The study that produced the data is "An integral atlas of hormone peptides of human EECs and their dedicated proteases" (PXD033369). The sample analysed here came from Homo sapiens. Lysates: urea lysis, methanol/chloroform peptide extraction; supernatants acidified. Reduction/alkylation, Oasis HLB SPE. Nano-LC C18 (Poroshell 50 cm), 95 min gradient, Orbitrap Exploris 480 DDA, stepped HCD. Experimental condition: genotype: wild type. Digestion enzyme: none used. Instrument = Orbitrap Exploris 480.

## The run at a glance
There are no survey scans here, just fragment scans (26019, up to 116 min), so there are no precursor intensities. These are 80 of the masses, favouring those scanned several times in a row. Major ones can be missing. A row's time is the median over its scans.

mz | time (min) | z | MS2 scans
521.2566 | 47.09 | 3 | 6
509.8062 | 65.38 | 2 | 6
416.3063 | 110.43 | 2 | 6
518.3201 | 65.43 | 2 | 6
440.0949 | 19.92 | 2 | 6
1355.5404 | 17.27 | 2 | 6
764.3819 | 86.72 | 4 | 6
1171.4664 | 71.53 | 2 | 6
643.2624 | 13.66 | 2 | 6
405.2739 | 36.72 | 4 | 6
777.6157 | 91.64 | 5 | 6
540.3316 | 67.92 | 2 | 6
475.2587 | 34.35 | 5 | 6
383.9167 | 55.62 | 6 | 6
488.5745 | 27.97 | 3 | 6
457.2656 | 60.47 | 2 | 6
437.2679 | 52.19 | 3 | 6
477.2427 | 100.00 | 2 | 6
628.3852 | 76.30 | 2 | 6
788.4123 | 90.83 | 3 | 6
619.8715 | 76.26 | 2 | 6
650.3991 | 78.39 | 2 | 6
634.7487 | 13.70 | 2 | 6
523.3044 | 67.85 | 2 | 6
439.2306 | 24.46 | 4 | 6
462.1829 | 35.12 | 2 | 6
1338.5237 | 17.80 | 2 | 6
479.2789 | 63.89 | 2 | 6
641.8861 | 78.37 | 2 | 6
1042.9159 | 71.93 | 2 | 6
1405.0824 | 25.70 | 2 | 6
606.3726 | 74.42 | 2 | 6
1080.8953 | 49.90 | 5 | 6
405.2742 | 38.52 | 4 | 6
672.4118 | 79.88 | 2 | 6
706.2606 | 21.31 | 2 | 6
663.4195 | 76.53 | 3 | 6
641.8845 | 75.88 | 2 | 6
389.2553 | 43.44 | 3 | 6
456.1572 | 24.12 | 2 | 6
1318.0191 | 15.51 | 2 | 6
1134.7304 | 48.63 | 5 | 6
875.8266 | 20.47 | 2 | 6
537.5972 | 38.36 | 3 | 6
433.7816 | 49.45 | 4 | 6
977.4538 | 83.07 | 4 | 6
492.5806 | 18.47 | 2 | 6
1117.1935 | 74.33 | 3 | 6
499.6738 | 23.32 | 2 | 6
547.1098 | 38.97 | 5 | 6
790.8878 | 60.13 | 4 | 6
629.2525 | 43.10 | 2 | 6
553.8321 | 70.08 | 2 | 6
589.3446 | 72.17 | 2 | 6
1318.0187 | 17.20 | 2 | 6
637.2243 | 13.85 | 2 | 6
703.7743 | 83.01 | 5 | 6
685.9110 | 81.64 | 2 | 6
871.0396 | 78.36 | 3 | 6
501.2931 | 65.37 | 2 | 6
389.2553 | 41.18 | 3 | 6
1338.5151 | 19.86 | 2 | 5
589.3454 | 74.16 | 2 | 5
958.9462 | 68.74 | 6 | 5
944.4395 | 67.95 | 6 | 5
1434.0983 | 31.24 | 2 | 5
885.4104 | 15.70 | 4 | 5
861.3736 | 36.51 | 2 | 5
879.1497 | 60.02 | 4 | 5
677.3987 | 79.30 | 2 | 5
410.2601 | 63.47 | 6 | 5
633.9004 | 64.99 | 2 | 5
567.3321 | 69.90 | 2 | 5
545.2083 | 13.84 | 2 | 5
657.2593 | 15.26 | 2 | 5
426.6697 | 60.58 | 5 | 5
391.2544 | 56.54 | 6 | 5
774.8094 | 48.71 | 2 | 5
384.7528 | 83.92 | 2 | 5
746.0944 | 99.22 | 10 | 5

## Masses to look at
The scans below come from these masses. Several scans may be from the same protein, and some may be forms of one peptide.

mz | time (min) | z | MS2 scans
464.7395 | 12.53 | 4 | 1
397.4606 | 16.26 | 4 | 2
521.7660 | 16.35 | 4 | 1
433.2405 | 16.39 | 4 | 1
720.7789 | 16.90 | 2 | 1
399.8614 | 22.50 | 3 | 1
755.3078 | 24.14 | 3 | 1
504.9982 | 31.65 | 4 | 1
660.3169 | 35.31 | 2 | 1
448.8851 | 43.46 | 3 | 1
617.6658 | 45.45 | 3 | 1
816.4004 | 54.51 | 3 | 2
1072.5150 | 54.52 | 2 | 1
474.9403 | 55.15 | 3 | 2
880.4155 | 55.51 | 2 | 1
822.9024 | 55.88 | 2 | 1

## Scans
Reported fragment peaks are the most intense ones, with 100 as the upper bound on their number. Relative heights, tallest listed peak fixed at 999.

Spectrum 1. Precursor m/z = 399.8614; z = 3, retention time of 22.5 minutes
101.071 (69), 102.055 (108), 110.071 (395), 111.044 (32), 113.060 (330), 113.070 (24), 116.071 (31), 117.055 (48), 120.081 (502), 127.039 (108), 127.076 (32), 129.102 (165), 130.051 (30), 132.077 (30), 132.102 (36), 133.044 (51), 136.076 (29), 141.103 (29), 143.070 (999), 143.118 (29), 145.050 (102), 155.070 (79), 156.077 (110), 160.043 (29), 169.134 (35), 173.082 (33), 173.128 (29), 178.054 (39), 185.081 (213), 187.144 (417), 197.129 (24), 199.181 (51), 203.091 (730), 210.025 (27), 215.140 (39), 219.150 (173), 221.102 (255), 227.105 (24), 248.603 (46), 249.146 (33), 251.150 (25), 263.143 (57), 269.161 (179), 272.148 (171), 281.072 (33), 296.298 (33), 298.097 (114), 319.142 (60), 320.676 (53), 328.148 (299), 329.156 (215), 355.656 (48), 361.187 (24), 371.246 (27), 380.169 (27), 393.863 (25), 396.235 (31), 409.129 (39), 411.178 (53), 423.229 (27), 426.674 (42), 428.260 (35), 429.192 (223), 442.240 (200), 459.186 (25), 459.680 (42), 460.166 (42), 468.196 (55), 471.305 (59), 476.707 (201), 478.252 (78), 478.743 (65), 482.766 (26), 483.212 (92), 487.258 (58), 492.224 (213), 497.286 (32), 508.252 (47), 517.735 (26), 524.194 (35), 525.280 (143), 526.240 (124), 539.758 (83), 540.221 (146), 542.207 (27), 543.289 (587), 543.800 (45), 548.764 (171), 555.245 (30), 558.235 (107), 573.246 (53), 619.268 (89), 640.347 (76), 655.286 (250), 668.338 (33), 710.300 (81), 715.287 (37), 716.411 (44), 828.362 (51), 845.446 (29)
Leading candidate: TIRGDPEC(cam)HL (99%)
Peak annotations:
m/z 102.055: Imm-E
m/z 110.071: Imm-H
m/z 132.102: y1
m/z 133.044: Imm-C(cam)
m/z 187.144: a2
m/z 197.129: b2-H2O
m/z 215.140: b2
m/z 251.150: y2-H2O
m/z 263.143: b5-H2O++
m/z 269.161: y2
m/z 272.148: b5++
m/z 319.142: y5-H2O++
m/z 320.676: b6++
m/z 328.148: y5++
m/z 329.156: internal RGD
m/z 371.246: b3
m/z 393.863: parent-H2O+++
m/z 428.260: b4
m/z 429.192: y3
m/z 442.240: internal IRGD
m/z 483.212: y8-H2O++
m/z 492.224: y8++
m/z 524.194: internal PEC(cam)H
m/z 525.280: b5-H2O
m/z 539.758: y9-H2O++
m/z 540.221: y4-H2O
m/z 543.289: b5
m/z 548.764: y9++
m/z 558.235: y4
m/z 640.347: b6
m/z 655.286: y5

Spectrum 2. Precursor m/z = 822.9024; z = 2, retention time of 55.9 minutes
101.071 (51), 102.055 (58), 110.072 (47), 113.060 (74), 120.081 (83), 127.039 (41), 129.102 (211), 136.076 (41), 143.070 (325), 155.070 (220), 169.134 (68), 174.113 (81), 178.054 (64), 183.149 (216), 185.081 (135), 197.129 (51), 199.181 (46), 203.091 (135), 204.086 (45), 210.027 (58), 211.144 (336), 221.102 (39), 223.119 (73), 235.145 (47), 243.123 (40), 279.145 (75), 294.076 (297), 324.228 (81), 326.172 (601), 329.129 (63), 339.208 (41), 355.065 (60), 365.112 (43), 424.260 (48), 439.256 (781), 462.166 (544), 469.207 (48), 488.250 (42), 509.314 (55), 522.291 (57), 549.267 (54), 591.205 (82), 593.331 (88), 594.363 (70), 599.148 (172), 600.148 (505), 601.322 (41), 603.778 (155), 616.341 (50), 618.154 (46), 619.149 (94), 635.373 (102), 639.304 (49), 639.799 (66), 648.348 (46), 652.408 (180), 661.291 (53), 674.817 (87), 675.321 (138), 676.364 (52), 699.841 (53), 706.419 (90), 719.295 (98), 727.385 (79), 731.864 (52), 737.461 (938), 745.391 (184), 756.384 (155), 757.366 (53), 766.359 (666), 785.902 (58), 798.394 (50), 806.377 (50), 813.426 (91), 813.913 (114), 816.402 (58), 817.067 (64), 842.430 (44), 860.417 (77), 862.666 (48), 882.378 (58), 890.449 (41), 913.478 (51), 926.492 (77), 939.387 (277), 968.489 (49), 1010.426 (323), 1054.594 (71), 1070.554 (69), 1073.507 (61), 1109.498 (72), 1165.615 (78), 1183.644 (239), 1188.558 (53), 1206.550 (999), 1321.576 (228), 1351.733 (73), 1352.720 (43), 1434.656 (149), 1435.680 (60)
Leading candidate: IPLDPVAGYKEPAC(cam)D (99%)
Peak annotations:
m/z 102.055: Imm-E
m/z 136.076: Imm-Y
m/z 169.134: internal PV-CO
m/z 183.149: a2
m/z 197.129: internal PV
m/z 211.144: b2
m/z 294.076: y2
m/z 324.228: b3
m/z 326.172: internal PLD
m/z 329.129: internal PAC(cam)
m/z 365.112: y3
m/z 439.256: b4
m/z 462.166: y4
m/z 488.250: internal PVAGY
m/z 522.291: internal PLDPV
m/z 591.205: y5
m/z 593.331: internal PLDPVA
m/z 603.778: y11++
m/z 635.373: b6
m/z 661.291: y12++
m/z 676.364: b13++
m/z 706.419: b7
m/z 719.295: y6
m/z 756.384: b14++
m/z 766.359: y14++
m/z 882.378: y7
m/z 926.492: b9
m/z 939.387: y8
m/z 1010.426: y9
m/z 1054.594: b10
m/z 1109.498: y10
m/z 1165.615: b11-H2O
m/z 1183.644: b11
m/z 1206.550: y11
m/z 1321.576: y12
m/z 1351.733: b13
m/z 1434.656: y13

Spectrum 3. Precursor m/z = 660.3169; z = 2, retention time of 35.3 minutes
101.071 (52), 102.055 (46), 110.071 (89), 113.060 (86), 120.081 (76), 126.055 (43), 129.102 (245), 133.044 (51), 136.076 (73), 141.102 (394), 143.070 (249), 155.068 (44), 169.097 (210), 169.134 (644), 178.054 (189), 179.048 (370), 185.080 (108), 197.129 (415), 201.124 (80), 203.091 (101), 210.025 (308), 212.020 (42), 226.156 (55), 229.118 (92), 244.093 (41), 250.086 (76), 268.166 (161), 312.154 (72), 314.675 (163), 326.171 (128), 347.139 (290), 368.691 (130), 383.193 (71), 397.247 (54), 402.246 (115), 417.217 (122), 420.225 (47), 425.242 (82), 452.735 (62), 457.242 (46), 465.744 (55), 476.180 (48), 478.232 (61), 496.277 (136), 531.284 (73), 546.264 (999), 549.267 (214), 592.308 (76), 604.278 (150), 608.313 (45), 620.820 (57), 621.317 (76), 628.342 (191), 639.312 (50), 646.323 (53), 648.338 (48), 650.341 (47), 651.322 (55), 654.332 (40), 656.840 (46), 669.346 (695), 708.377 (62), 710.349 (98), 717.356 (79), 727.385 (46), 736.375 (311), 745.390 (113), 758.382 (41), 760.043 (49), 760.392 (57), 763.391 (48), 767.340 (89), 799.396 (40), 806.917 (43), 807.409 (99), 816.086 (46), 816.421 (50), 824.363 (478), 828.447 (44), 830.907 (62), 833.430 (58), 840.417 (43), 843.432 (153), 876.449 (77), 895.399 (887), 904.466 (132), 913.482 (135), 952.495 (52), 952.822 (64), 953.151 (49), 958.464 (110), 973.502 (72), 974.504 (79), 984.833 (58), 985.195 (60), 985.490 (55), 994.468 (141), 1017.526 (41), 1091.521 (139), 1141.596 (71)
Leading candidate: LDPVAGYKEPAC(cam) (90%)
Peak annotations:
m/z 102.055: Imm-E
m/z 133.044: Imm-C(cam)
m/z 136.076: Imm-Y
m/z 179.048: y1
m/z 201.124: a2
m/z 229.118: b2
m/z 250.086: y2
m/z 268.166: internal PVA
m/z 312.154: internal DPV
m/z 326.171: b3
m/z 347.139: y3
m/z 383.193: internal DPVA
m/z 397.247: a4
m/z 420.225: internal AGYK
m/z 425.242: b4
m/z 476.180: y4
m/z 478.232: internal GYKE
m/z 496.277: b5
m/z 546.264: y10++
m/z 604.278: y5
m/z 767.340: y6
m/z 824.363: y7
m/z 895.399: y8
m/z 973.502: b9
m/z 974.504: b9 iso1
m/z 994.468: y9
m/z 1091.521: y10
m/z 1141.596: b11

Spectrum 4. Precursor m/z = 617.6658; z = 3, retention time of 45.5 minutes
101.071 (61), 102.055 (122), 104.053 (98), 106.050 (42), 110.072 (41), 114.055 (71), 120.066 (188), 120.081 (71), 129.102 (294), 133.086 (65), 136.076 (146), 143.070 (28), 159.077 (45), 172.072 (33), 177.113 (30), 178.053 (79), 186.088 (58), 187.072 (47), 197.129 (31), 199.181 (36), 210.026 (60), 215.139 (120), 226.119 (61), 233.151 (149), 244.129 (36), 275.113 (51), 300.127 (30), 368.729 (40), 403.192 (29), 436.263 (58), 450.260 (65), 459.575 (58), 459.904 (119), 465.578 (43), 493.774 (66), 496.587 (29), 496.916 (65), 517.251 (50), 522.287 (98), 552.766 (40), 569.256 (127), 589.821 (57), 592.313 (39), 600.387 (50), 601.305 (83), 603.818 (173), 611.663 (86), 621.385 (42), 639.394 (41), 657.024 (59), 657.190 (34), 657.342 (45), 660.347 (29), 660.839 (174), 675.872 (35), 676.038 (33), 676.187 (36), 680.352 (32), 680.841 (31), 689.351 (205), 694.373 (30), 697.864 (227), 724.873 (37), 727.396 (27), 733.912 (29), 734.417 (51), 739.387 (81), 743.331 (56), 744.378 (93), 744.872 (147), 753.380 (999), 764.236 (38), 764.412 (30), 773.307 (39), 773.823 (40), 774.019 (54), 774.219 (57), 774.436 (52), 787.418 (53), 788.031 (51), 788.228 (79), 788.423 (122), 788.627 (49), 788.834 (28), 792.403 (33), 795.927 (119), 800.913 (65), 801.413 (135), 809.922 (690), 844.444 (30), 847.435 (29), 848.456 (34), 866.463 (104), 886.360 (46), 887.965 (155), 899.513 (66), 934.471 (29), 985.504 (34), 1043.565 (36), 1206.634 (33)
Leading candidate: AKRPVSPYSGYNGQLLT (99%)
Peak annotations:
m/z 101.071: Imm-Q
m/z 102.055: y1-H2O
m/z 120.066: y1
m/z 136.076: Imm-Y
m/z 172.072: internal NG
m/z 186.088: internal GQ
m/z 197.129: internal PV
m/z 215.139: y2-H2O
m/z 233.151: y2
m/z 368.729: b7++
m/z 436.263: b4-NH3
m/z 450.260: b8++
m/z 493.774: b9++
m/z 522.287: b10++
m/z 603.818: b11++
m/z 611.663: parent-H2O+++
m/z 621.385: b6-H2O
m/z 639.394: b6
m/z 660.839: b12++
m/z 680.352: b13-H2O++
m/z 680.841: b13-NH3++
m/z 689.351: b13++
m/z 744.378: b14-H2O++
m/z 744.872: b14-NH3++
m/z 753.380: b14++
m/z 800.913: b15-H2O++
m/z 801.413: b15-NH3++
m/z 809.922: b15++
m/z 847.435: y8-H2O
m/z 866.463: b16++
m/z 899.513: b8
m/z 934.471: y9-H2O
m/z 1043.565: b10
m/z 1206.634: b11

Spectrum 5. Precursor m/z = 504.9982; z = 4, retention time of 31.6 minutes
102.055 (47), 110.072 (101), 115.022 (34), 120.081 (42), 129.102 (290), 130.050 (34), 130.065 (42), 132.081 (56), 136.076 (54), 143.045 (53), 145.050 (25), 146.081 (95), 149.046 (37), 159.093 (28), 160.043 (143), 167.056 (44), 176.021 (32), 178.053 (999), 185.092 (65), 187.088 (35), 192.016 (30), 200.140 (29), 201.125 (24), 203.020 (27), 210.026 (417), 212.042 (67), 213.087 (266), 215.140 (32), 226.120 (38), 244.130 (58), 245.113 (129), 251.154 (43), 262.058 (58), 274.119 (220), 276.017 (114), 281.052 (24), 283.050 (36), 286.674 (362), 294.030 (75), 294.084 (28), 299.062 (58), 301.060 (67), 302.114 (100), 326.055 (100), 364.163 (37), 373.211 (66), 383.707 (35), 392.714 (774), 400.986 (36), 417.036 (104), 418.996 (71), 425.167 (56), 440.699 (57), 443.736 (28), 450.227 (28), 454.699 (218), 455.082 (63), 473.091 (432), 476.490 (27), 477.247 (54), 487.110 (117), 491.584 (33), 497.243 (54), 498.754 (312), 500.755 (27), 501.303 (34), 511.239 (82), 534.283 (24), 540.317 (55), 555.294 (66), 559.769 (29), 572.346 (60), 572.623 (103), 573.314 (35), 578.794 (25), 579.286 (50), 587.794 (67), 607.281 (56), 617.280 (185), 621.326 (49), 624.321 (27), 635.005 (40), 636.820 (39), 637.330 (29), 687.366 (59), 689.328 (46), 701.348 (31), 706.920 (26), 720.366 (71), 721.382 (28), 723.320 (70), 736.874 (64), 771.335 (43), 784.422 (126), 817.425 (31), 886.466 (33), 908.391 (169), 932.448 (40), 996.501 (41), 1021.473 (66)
Leading candidate: DWDKPEHIPDPDAKKPE (99%)
Peak annotations:
m/z 102.055: Imm-E
m/z 110.072: Imm-H
m/z 130.050: y1-H2O
m/z 159.093: Imm-W
m/z 245.113: y2
m/z 251.154: y4++
m/z 274.119: a2
m/z 286.674: y5++
m/z 302.114: b2
m/z 364.163: internal PEH
m/z 373.211: y3
m/z 383.707: y7-H2O++
m/z 392.714: y7++
m/z 425.167: internal PDPD
m/z 450.227: y8++
m/z 454.699: b7++
m/z 477.247: internal PEHI
m/z 491.584: y13+++
m/z 498.754: y9++
m/z 501.303: y4
m/z 511.239: b8++
m/z 534.283: y14+++
m/z 540.317: internal PDAKK
m/z 555.294: y10++
m/z 559.769: b9++
m/z 572.346: y5
m/z 572.623: y15+++
m/z 617.280: b10++
m/z 687.366: y6
m/z 689.328: internal PEHIPD
m/z 723.320: b12++
m/z 736.874: y13++
m/z 771.335: b6
m/z 784.422: y7
m/z 908.391: b7
m/z 996.501: y9
m/z 1021.473: b8

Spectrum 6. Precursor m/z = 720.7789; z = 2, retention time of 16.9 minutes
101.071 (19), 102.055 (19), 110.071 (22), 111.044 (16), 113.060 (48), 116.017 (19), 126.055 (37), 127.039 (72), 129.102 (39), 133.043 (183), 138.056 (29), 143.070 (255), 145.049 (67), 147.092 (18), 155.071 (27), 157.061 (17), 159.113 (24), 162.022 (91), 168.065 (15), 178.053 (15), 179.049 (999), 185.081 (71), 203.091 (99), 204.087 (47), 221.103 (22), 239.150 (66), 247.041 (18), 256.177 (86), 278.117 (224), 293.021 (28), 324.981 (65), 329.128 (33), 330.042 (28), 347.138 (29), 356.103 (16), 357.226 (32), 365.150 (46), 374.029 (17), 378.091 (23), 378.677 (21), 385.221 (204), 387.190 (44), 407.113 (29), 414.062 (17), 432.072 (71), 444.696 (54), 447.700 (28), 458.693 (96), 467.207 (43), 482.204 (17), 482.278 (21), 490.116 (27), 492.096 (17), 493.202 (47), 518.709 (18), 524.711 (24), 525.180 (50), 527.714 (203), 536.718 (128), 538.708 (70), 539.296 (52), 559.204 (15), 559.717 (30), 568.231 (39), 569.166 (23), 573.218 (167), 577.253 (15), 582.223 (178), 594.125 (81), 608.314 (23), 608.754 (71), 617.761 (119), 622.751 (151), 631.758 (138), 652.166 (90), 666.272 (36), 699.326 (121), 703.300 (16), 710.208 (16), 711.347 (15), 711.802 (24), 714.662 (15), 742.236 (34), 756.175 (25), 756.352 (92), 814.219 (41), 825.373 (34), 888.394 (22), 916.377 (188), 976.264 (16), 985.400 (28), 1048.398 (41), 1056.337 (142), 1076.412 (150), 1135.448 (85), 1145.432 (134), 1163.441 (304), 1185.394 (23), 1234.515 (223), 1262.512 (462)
Leading candidate: VREPGC(cam)GC(cam)C(cam)SVC(cam) (99%)
Peak annotations:
m/z 102.055: Imm-E
m/z 133.043: Imm-C(cam)
m/z 179.049: y1
m/z 239.150: b2-NH3
m/z 256.177: b2
m/z 278.117: y2
m/z 347.138: y3-H2O
m/z 357.226: a3
m/z 365.150: y3
m/z 378.091: internal C(cam)GC(cam)
m/z 378.677: b7++
m/z 385.221: b3
m/z 458.693: b8++
m/z 482.278: b4
m/z 525.180: y4
m/z 538.708: b9++
m/z 539.296: b5
m/z 573.218: b10-H2O++
m/z 582.223: b10++
m/z 622.751: b11-H2O++
m/z 631.758: b11++
m/z 699.326: b6
m/z 742.236: y6
m/z 756.352: b7
m/z 916.377: b8
m/z 1056.337: y9
m/z 1076.412: b9
m/z 1135.448: a10
m/z 1145.432: b10-H2O
m/z 1163.441: b10
m/z 1234.515: a11
m/z 1262.512: b11

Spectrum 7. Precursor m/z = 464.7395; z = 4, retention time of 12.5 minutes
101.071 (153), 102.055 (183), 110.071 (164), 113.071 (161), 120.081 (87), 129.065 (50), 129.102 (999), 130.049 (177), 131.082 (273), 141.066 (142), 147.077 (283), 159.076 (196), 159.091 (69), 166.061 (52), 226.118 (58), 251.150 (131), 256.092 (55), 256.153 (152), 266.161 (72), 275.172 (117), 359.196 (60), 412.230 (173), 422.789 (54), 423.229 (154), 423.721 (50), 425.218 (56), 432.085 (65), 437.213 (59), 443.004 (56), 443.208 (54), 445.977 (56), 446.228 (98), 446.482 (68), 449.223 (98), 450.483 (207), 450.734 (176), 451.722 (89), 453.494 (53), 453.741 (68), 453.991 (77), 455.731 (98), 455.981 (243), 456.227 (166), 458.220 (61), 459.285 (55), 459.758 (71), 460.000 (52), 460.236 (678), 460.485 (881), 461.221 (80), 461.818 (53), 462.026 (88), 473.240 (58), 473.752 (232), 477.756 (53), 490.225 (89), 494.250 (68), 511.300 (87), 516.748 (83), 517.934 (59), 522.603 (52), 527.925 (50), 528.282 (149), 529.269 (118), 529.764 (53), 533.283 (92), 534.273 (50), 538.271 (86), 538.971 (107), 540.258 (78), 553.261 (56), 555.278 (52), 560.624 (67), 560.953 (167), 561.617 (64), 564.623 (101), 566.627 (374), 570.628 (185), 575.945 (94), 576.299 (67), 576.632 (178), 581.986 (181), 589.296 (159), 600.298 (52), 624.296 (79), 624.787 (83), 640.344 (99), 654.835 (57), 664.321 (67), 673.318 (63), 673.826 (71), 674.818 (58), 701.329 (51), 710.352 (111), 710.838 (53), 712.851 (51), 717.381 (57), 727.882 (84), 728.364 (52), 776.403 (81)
Leading candidate: GTDKDKEQWKEVHKQ (99%)
Peak annotations:
m/z 101.071: Imm-Q
m/z 102.055: Imm-E
m/z 110.071: Imm-H
m/z 129.065: y1-H2O
m/z 130.049: y1-NH3
m/z 131.082: a2
m/z 141.066: b2-H2O
m/z 147.077: y1
m/z 159.076: b2
m/z 159.091: Imm-W
m/z 256.092: b3-H2O
m/z 256.153: y4++
m/z 266.161: internal HK
m/z 275.172: y2
m/z 412.230: y3
m/z 425.218: y13++++
m/z 443.208: b8-NH3++
m/z 449.223: b11+++
m/z 450.483: y14++++
m/z 450.734: y14++++ iso1
m/z 451.722: b8++
m/z 460.236: parent-H2O++++
m/z 460.485: parent-NH3++++
m/z 477.756: y7++
m/z 511.300: y4
m/z 527.925: b13+++
m/z 528.282: y12+++
m/z 533.283: y8-NH3++
m/z 566.627: y13+++
m/z 570.628: b14+++
m/z 600.298: y14+++
m/z 640.344: y5
m/z 664.321: b11-H2O++
m/z 673.318: b11++
m/z 727.882: y11++

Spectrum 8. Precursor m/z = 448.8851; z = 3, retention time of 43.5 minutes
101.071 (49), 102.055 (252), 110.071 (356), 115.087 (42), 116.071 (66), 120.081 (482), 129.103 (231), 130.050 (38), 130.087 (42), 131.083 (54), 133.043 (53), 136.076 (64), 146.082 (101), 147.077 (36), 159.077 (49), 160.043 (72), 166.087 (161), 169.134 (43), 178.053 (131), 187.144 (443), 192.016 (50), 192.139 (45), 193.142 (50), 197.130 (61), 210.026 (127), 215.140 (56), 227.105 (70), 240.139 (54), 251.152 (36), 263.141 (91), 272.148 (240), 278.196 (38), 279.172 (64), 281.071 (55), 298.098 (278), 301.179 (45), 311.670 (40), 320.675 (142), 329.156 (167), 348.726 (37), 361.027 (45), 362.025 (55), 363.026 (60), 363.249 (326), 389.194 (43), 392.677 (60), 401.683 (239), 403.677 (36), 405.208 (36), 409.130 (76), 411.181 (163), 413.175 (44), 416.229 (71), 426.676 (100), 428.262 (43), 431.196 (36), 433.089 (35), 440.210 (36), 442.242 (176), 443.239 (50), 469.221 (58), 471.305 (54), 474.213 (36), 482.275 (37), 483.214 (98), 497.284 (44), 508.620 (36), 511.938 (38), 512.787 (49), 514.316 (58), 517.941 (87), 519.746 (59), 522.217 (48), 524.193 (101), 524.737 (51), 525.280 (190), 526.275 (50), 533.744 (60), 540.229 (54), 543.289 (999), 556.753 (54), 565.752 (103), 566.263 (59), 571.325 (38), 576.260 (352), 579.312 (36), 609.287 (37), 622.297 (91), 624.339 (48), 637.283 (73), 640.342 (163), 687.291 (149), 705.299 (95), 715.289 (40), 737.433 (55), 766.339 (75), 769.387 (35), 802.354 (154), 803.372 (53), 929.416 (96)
Against scan 1, the neutral mass is about 147.07 Da heavier. The peaks in common include scan 1's b2, b4, b5, b5++, b6 and b6++. Moved by the same mass: scan 1's y1 to 279.172 (y2 here), y2 to 416.229 (y3 here), y3 to 576.260 (y4 here), y4 to 705.299 (y5 here), y5 to 802.354 (y6 here).
Leading candidate: TIRGDPEC(cam)HLF (99%)
Peak annotations:
m/z 102.055: Imm-E
m/z 110.071: Imm-H
m/z 120.081: Imm-F
m/z 133.043: Imm-C(cam)
m/z 166.087: y1
m/z 187.144: a2
m/z 197.130: b2-H2O
m/z 215.140: b2
m/z 227.105: internal PE
m/z 251.152: internal HL
m/z 263.141: b5-H2O++
m/z 272.148: b5++
m/z 279.172: y2
m/z 298.098: internal C(cam)H
m/z 311.670: b6-H2O++
m/z 320.675: b6++
m/z 329.156: internal RGD
m/z 392.677: y6-H2O++
m/z 401.683: y6++
m/z 411.181: internal C(cam)HL
m/z 416.229: y3
m/z 428.262: b4
m/z 442.242: internal IRGD
m/z 524.193: internal PEC(cam)H
m/z 524.737: b9-H2O++
m/z 525.280: b5-H2O
m/z 533.744: b9++
m/z 543.289: b5
m/z 556.753: y9-H2O++
m/z 565.752: y9++
m/z 576.260: y4
m/z 622.297: y10++
m/z 640.342: b6
m/z 687.291: y5-H2O
m/z 705.299: y5
m/z 769.387: b7
m/z 802.354: y6
m/z 929.416: b8

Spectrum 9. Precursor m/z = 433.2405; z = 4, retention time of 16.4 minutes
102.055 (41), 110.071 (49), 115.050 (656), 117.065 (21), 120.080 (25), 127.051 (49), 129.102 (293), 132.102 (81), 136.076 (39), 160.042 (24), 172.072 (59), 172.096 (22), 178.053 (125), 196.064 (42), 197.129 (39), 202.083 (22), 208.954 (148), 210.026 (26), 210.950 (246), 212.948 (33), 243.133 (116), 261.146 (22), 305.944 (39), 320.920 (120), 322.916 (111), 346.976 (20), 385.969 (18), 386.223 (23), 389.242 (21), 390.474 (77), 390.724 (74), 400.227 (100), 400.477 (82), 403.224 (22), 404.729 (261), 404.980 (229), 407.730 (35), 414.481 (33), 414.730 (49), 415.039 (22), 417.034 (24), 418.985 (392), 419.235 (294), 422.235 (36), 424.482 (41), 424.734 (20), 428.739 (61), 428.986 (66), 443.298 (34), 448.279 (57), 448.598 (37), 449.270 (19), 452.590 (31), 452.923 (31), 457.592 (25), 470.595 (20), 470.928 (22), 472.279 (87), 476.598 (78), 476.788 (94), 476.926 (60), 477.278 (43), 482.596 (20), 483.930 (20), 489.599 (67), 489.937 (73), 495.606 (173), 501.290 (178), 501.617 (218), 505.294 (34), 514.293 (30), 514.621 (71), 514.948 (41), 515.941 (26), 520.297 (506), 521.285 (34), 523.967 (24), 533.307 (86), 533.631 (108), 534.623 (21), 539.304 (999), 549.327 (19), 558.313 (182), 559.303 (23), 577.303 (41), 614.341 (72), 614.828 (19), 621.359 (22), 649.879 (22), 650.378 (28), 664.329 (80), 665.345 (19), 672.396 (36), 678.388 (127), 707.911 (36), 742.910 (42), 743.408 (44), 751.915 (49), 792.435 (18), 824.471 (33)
Leading candidate: GGGGSAGRKPLKSGMKEL (99%)
Peak annotations:
m/z 102.055: Imm-E
m/z 115.050: b2
m/z 132.102: y1
m/z 172.072: b3
m/z 202.083: internal GGS
m/z 243.133: y2-H2O
m/z 261.146: y2
m/z 389.242: y3
m/z 390.474: y15++++
m/z 390.724: y15++++ iso1
m/z 404.729: y16++++
m/z 404.980: y16++++ iso1
m/z 418.985: y17++++
m/z 419.235: y17++++ iso1
m/z 428.739: parent-H2O++++
m/z 428.986: parent-NH3++++
m/z 448.598: y12+++
m/z 472.279: y13+++
m/z 501.290: y14+++
m/z 520.297: y15+++
m/z 539.304: y16+++
m/z 558.313: y17+++
m/z 577.303: y5
m/z 664.329: y6
m/z 672.396: y12++
m/z 707.911: y13++
m/z 742.910: y14-NH3++
m/z 743.408: y14-NH3++ iso1
m/z 792.435: y7

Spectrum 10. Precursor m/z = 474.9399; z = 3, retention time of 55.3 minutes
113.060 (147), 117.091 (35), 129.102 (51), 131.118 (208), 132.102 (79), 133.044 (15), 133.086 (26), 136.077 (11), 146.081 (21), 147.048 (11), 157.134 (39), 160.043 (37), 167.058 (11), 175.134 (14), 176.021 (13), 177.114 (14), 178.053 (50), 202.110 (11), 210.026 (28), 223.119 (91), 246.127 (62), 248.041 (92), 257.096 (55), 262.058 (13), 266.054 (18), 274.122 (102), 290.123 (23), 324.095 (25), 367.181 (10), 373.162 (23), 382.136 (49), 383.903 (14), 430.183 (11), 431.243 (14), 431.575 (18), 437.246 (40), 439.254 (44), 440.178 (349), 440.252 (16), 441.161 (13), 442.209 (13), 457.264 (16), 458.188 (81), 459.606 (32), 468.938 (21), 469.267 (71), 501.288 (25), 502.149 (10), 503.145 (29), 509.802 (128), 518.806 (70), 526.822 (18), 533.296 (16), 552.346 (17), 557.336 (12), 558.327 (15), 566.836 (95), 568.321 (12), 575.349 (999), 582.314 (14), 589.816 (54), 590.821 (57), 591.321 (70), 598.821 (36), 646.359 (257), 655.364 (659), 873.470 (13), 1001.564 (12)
Leading candidate: LC(cam)PGRIRYFKI (99%)
Peak annotations:
m/z 132.102: y1
m/z 133.044: Imm-C(cam)
m/z 136.077: Imm-Y
m/z 246.127: a2
m/z 274.122: b2
m/z 383.903: y9+++
m/z 437.246: y10+++
m/z 468.938: parent-H2O+++
m/z 469.267: parent-NH3+++
m/z 526.822: y8++
m/z 566.836: y9-NH3++
m/z 575.349: y9++
m/z 582.314: b9++
m/z 646.359: b10++
m/z 655.364: y10++

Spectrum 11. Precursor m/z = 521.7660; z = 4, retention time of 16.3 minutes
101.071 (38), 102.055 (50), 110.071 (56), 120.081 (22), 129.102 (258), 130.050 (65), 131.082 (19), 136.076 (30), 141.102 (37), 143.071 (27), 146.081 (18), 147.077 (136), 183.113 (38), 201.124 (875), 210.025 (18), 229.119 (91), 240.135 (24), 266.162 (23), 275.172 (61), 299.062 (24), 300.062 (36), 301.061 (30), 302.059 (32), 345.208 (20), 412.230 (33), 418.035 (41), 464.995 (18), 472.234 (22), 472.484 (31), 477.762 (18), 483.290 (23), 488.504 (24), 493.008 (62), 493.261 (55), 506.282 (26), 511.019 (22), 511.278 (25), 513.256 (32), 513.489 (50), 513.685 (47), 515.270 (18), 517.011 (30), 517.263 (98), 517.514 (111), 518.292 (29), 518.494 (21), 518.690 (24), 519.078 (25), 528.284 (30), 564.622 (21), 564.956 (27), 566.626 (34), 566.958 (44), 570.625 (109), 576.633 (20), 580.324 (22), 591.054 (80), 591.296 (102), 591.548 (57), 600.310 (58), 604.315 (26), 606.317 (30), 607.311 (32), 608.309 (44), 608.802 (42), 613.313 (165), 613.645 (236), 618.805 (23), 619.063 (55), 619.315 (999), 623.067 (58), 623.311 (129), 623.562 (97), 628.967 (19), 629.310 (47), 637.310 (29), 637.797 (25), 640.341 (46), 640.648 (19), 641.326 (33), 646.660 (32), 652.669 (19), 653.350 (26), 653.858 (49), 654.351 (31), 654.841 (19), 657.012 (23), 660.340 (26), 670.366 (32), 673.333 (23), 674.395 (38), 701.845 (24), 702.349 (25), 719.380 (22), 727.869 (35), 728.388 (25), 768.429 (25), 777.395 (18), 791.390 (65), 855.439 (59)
Against scan 7, the neutral mass is about 228.11 Da heavier. The peaks in common include scan 7's y2, y3, y5, y7++, y11++, y12+++, y13+++ and y14+++. Shifted by that mass, divided by the ion's charge: scan 7's b14+++ to 646.660 (b16+++ here).
Leading candidate: DLGTDKDKEQWKEVHKQ (99%)
Peak annotations:
m/z 101.071: Imm-Q
m/z 102.055: Imm-E
m/z 110.071: Imm-H
m/z 130.050: y1-NH3
m/z 147.077: y1
m/z 201.124: a2
m/z 229.119: b2
m/z 266.162: internal HK
m/z 275.172: y2
m/z 412.230: y3
m/z 477.762: y7++
m/z 493.008: y16++++
m/z 493.261: y16++++ iso1
m/z 517.263: parent-H2O++++
m/z 517.514: parent-NH3++++
m/z 528.284: y12+++
m/z 566.626: y13+++
m/z 566.958: y13+++ iso1
m/z 600.310: y14+++
m/z 606.317: y9++
m/z 619.315: y15+++
m/z 623.311: y5-NH3
m/z 640.341: y5
m/z 646.660: b16+++
m/z 657.012: y16+++
m/z 670.366: y10++
m/z 727.869: y11++
m/z 768.429: y6

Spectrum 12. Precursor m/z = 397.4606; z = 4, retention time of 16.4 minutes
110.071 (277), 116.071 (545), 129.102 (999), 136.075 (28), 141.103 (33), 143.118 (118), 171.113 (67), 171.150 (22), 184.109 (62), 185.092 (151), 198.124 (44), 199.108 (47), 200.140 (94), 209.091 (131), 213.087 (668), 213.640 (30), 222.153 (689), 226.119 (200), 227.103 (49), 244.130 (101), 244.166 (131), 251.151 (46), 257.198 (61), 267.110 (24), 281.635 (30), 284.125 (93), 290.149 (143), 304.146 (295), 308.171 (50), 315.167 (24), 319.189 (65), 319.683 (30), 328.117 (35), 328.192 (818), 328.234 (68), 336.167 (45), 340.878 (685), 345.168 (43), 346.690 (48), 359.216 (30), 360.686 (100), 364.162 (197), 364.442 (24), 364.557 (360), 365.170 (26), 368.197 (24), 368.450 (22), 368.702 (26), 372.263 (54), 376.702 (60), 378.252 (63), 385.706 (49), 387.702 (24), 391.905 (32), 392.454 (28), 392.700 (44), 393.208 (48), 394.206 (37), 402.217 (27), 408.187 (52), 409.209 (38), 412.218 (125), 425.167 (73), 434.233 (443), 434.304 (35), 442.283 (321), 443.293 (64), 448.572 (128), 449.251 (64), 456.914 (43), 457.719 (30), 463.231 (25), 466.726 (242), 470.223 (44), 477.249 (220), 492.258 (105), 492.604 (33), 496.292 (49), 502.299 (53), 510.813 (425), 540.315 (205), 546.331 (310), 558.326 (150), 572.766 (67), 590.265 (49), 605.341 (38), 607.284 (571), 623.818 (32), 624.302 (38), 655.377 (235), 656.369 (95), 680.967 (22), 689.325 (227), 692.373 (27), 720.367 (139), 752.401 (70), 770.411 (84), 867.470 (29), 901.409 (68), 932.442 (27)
Leading candidate: DKPEHIPDPDAKKP (98%)
Peak annotations:
m/z 110.071: Imm-H
m/z 116.071: y1
m/z 185.092: internal PD-CO
m/z 200.140: internal AK
m/z 213.087: internal PD
m/z 213.640: y4-NH3++
m/z 222.153: y4++
m/z 226.119: b2-H2O
m/z 227.103: b2-NH3
m/z 244.130: b2
m/z 244.166: y2
m/z 251.151: internal HI
m/z 257.198: internal KK
m/z 267.110: internal EH
m/z 284.125: internal PDA
m/z 304.146: b5++
m/z 315.167: internal DAK
m/z 319.189: y6-H2O++
m/z 319.683: y6-NH3++
m/z 328.117: internal DPD
m/z 328.192: y6++
m/z 328.234: internal AKK
m/z 360.686: b6++
m/z 364.162: internal PEH
m/z 368.702: y13++++
m/z 372.263: y3
m/z 376.702: y7-H2O++
m/z 385.706: y7++
m/z 393.208: parent-NH3++++
m/z 409.209: b7++
m/z 412.218: internal PDAK
m/z 425.167: internal PDPD
m/z 434.233: y8++
m/z 443.293: y4
m/z 448.572: y12+++
m/z 457.719: b8-H2O++
m/z 463.231: internal HIPD
m/z 466.726: b8++
m/z 470.223: b4
m/z 477.249: internal PEHI
m/z 492.258: internal KPEH
m/z 540.315: y5-H2O
m/z 558.326: y5
m/z 572.766: b10++
m/z 590.265: b5-NH3
m/z 607.284: b5
m/z 623.818: y11++
m/z 624.302: internal PDPDAK
m/z 655.377: y6
m/z 689.325: internal PEHIPD
m/z 692.373: a6
m/z 720.367: b6
m/z 752.401: y7-H2O
m/z 770.411: y7
m/z 867.470: y8
m/z 932.442: b8

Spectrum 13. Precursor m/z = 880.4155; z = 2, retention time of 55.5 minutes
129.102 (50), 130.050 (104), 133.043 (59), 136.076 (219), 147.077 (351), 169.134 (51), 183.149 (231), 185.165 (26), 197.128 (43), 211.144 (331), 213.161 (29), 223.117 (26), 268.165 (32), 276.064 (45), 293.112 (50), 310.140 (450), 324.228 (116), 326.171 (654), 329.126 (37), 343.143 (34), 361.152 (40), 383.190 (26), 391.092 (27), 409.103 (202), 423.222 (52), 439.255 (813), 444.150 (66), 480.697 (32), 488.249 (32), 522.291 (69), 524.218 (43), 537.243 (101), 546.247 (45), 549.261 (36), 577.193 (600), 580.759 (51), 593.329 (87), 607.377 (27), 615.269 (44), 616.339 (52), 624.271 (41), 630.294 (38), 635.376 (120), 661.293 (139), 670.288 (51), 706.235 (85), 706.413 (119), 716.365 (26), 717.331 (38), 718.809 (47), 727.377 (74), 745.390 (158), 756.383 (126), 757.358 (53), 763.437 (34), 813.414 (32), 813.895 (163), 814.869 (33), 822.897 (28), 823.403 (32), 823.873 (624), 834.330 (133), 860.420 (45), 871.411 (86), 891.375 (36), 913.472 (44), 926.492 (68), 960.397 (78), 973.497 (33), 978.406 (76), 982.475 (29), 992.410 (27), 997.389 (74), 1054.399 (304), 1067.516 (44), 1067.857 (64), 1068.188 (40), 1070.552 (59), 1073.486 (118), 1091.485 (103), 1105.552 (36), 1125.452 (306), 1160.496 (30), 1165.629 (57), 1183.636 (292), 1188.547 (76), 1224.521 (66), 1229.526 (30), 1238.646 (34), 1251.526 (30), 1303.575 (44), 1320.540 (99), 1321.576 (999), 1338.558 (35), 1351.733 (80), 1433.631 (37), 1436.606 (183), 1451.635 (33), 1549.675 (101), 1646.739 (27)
Relative to scan 2, the neutral mass is about 115.03 Da heavier. Recurring here: that scan's b3, b4, b6, b7, b9, b11, b13 and b14++. Shifted by that mass: that scan's y2 to 409.103 (y3 here), y4 to 577.193 (y5 here), y5 to 706.235 (y6 here), y6 to 834.330 (y7 here), y7 to 997.389 (y8 here).
Leading candidate: IPLDPVAGYKEPAC(cam)DD (99%)
Peak annotations:
m/z 133.043: Imm-C(cam)
m/z 136.076: Imm-Y
m/z 169.134: internal PV-CO
m/z 183.149: a2
m/z 197.128: internal PV
m/z 211.144: b2
m/z 268.165: internal PVA
m/z 276.064: internal C(cam)D
m/z 324.228: b3
m/z 326.171: internal PLD
m/z 329.126: internal PAC(cam)
m/z 383.190: internal DPVA
m/z 391.092: y3-H2O
m/z 409.103: y3
m/z 439.255: b4
m/z 488.249: internal PVAGY
m/z 522.291: internal PLDPV
m/z 577.193: y5
m/z 593.329: internal PLDPVA
m/z 607.377: a6
m/z 635.376: b6
m/z 661.293: y12++
m/z 706.235: y6
m/z 706.413: b7
m/z 718.809: y13++
m/z 756.383: b14++
m/z 763.437: b8
m/z 813.895: b15++
m/z 814.869: y15-H2O++
m/z 823.873: y15++
m/z 834.330: y7
m/z 871.411: parent-H2O++
m/z 926.492: b9
m/z 997.389: y8
m/z 1125.452: y10
m/z 1165.629: b11-H2O
m/z 1183.636: b11
m/z 1224.521: y11
m/z 1321.576: y12
m/z 1351.733: b13
m/z 1436.606: y13
m/z 1549.675: y14
m/z 1646.739: y15
Another precursor seems to contribute: IVEQC(cam)C(cam)TSIC(cam)SLYQ (2+, m/z 880.89): y1 147.077, b2 213.161, y2 310.140, y3 423.222, b5 630.294, y5 670.288, b7 891.375, b8 978.406, b9 1091.485, b11 1338.558, b12 1451.635

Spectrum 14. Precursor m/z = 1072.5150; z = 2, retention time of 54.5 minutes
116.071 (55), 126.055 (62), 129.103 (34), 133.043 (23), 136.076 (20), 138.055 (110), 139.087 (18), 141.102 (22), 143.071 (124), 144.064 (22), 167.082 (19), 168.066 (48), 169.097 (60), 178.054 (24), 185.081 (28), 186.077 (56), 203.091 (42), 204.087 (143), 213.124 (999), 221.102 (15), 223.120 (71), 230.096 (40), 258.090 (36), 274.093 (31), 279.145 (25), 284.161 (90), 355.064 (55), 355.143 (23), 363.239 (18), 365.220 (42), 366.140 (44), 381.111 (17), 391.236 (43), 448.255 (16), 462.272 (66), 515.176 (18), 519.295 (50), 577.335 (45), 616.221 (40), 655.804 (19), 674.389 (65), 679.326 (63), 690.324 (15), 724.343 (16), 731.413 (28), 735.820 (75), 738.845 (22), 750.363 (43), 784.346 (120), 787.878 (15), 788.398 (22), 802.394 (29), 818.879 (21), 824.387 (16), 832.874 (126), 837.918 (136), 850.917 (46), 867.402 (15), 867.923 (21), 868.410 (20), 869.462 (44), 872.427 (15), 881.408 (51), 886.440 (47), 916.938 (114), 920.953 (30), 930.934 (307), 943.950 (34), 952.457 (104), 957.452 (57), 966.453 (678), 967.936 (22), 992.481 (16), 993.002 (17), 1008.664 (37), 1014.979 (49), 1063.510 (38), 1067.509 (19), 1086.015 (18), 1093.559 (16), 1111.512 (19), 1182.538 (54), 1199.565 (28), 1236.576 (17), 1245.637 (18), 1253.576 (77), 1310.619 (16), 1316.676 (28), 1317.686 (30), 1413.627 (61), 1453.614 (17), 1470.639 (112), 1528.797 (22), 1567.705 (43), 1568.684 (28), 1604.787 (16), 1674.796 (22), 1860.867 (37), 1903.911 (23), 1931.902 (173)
Leading candidate: C(cam)PPC(cam)TPERLAAC(cam)GPPPVAPP (99%)
Peak annotations:
m/z 116.071: y1
m/z 133.043: a1
m/z 141.102: internal AP-CO
m/z 169.097: internal AP
m/z 213.124: y2
m/z 230.096: a2
m/z 258.090: b2
m/z 284.161: y3
m/z 355.143: b3
m/z 365.220: y4-H2O
m/z 391.236: internal PPPV
m/z 462.272: internal PPPVA
m/z 515.176: b4
m/z 577.335: y6
m/z 616.221: b5
m/z 674.389: y7
m/z 731.413: y8
m/z 735.820: b13++
m/z 784.346: b14++
m/z 832.874: b15++
m/z 881.408: b16++
m/z 886.440: y17-H2O++
m/z 930.934: b17++
m/z 957.452: b18-H2O++
m/z 966.453: b18++
m/z 992.481: y19++
m/z 1014.979: b19++
m/z 1063.510: parent-H2O++
m/z 1111.512: b9
m/z 1182.538: b10
m/z 1253.576: b11
m/z 1413.627: b12
m/z 1453.614: b13-NH3
m/z 1470.639: b13
m/z 1528.797: y15
m/z 1567.705: b14
m/z 1860.867: b17
m/z 1903.911: a18
m/z 1931.902: b18

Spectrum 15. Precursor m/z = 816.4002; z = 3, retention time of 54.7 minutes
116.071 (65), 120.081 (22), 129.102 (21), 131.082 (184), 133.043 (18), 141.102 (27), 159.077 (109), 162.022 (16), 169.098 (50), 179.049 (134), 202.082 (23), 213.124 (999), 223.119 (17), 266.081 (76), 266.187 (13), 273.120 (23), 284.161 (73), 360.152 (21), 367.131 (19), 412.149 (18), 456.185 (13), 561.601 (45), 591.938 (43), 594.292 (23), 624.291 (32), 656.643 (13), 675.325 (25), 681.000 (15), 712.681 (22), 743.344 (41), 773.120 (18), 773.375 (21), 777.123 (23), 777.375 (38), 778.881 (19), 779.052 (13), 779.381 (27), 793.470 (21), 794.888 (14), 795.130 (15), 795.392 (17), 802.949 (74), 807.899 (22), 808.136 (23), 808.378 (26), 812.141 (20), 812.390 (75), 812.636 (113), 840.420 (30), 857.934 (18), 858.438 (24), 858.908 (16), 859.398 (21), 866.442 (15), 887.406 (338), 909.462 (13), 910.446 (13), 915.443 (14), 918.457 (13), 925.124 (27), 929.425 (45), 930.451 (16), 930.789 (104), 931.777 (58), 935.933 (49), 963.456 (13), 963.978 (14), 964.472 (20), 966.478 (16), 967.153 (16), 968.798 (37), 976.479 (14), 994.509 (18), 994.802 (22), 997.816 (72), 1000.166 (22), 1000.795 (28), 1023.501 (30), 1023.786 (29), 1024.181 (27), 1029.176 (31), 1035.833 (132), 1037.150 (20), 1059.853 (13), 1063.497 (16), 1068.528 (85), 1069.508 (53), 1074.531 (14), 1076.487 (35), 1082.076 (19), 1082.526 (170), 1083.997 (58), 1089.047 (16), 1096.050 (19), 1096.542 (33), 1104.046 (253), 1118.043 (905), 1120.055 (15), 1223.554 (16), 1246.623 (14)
Against scan 14, this peptide measures about 303.16 Da heavier. Shared peaks include that scan's y1, y2 and y3. Moved by the same mass, divided by the ion's charge: that scan's b13++ to 887.406 (b15++ here), b14++ to 935.933 (b16++ here), b17++ to 1082.526 (b19++ here), b18++ to 1118.043 (b20++ here).
Leading candidate: FRC(cam)PPC(cam)TPERLAAC(cam)GPPPVAPP (90%)
Peak annotations:
m/z 116.071: y1
m/z 120.081: Imm-F
m/z 133.043: Imm-C(cam)
m/z 141.102: internal AP-CO
m/z 169.098: internal AP
m/z 213.124: y2
m/z 284.161: y3
m/z 778.881: b13++
m/z 779.381: b13++ iso1
m/z 858.908: b14++
m/z 887.406: b15++
m/z 935.933: b16++
m/z 1063.497: y20-H2O++
m/z 1082.526: b19++
m/z 1118.043: b20++

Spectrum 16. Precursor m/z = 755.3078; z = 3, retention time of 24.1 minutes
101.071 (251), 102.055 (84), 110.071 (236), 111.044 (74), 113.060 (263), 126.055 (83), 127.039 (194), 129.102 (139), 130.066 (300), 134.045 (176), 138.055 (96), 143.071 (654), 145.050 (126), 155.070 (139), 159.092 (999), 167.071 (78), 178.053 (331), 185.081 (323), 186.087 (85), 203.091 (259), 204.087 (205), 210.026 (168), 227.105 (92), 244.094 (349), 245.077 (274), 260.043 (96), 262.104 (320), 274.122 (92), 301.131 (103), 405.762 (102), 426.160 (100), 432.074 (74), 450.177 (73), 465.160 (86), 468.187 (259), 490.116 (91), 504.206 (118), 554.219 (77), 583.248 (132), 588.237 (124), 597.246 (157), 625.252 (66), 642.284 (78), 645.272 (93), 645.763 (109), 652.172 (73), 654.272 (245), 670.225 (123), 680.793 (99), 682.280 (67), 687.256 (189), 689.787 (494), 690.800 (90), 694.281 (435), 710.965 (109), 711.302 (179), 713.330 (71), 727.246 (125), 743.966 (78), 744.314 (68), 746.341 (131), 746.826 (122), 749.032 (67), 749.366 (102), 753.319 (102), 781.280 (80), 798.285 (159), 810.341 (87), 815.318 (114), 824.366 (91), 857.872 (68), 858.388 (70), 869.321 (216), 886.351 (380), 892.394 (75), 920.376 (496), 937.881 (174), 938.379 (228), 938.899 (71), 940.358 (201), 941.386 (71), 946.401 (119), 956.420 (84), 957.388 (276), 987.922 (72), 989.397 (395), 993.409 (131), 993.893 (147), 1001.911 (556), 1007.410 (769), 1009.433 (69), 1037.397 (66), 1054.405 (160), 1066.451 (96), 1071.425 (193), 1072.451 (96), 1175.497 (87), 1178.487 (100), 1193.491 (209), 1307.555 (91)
Leading candidate: DQSHPEPESWNAAQHC(cam)QQD (99%)
Peak annotations:
m/z 101.071: Imm-Q
m/z 102.055: Imm-E
m/z 110.071: Imm-H
m/z 134.045: y1
m/z 159.092: Imm-W
m/z 186.087: internal NA
m/z 227.105: internal PE
m/z 244.094: b2
m/z 245.077: y2-NH3
m/z 262.104: y2
m/z 274.122: b5-H2O++
m/z 301.131: internal WN
m/z 426.160: internal QHC(cam)
m/z 450.177: b4-H2O
m/z 468.187: b4
m/z 504.206: b9++
m/z 554.219: internal QHC(cam)Q
m/z 588.237: b10-H2O++
m/z 597.246: b10++
m/z 645.272: b11-H2O++
m/z 645.763: b11-NH3++
m/z 654.272: b11++
m/z 670.225: y5-NH3
m/z 680.793: b12-H2O++
m/z 687.256: y5
m/z 689.787: b12++
m/z 694.281: b6
m/z 798.285: y6-NH3
m/z 815.318: y6
m/z 857.872: b15++
m/z 869.321: y7-NH3
m/z 886.351: y7
m/z 920.376: b8
m/z 937.881: b16++
m/z 938.379: b16++ iso1
m/z 940.358: y8-NH3
m/z 957.388: y8
m/z 989.397: b9-H2O
m/z 993.409: b17-NH3++
m/z 1001.911: b17++
m/z 1007.410: b9
m/z 1054.405: y9-NH3
m/z 1071.425: y9
m/z 1175.497: b10-H2O
m/z 1193.491: b10

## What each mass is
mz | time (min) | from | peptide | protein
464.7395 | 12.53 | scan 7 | GTDKDKEQWKEVHKQ | LDHA
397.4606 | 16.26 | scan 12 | DKPEHIPDPDAKKP | CALR
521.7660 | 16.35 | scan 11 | DLGTDKDKEQWKEVHKQ | LDHA
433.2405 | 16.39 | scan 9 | GGGGSAGRKPLKSGMKEL | IGFBP2
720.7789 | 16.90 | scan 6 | VREPGC(cam)GC(cam)C(cam)SVC(cam) | IGFBP2
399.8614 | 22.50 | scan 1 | TIRGDPEC(cam)HL | IGFBP2
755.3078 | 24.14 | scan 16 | DQSHPEPESWNAAQHC(cam)QQD | ECM1
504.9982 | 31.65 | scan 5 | DWDKPEHIPDPDAKKPE | CALR
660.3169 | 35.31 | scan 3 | LDPVAGYKEPAC(cam) | AHSG of Bos taurus, a contaminant
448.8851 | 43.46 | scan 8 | TIRGDPEC(cam)HLF | IGFBP2
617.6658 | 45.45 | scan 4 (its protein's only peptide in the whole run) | AKRPVSPYSGYNGQLLT | GPRC5C (rests on one peptide)
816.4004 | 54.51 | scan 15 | FRC(cam)PPC(cam)TPERLAAC(cam)GPPPVAPP | IGFBP2
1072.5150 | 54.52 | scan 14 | C(cam)PPC(cam)TPERLAAC(cam)GPPPVAPP | IGFBP2
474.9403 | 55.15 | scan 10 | LC(cam)PGRIRYFKI | AHSG of Bos taurus, a contaminant
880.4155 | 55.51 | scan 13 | IPLDPVAGYKEPAC(cam)DD | AHSG of Bos taurus, a contaminant
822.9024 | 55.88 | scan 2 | IPLDPVAGYKEPAC(cam)D | AHSG of Bos taurus, a contaminant

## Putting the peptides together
- Scans 1, 6, 8, 9, 14 and 15: 6 peptides of Insulin-like growth factor-binding protein 2 (IGFBP2, P18065). These scans cover residues 40-61, 79-90, 171-188 and 299-309 of its 325 residues.
- Scans 2, 3, 10 and 13: 4 peptides of Alpha-2-HS-glycoprotein (AHSG, P12763, Bos taurus), a common contaminant. These scans cover residues 19-34 and 349-359 of its 359 residues.
- Scans 5 and 12: 2 peptides of Calreticulin (CALR, P27797). These scans cover residues 235-251 of its 417 residues.
- Scans 7 and 11: 2 peptides of L-lactate dehydrogenase A chain (LDHA, P00338). These scans cover residues 217-233 of its 332 residues.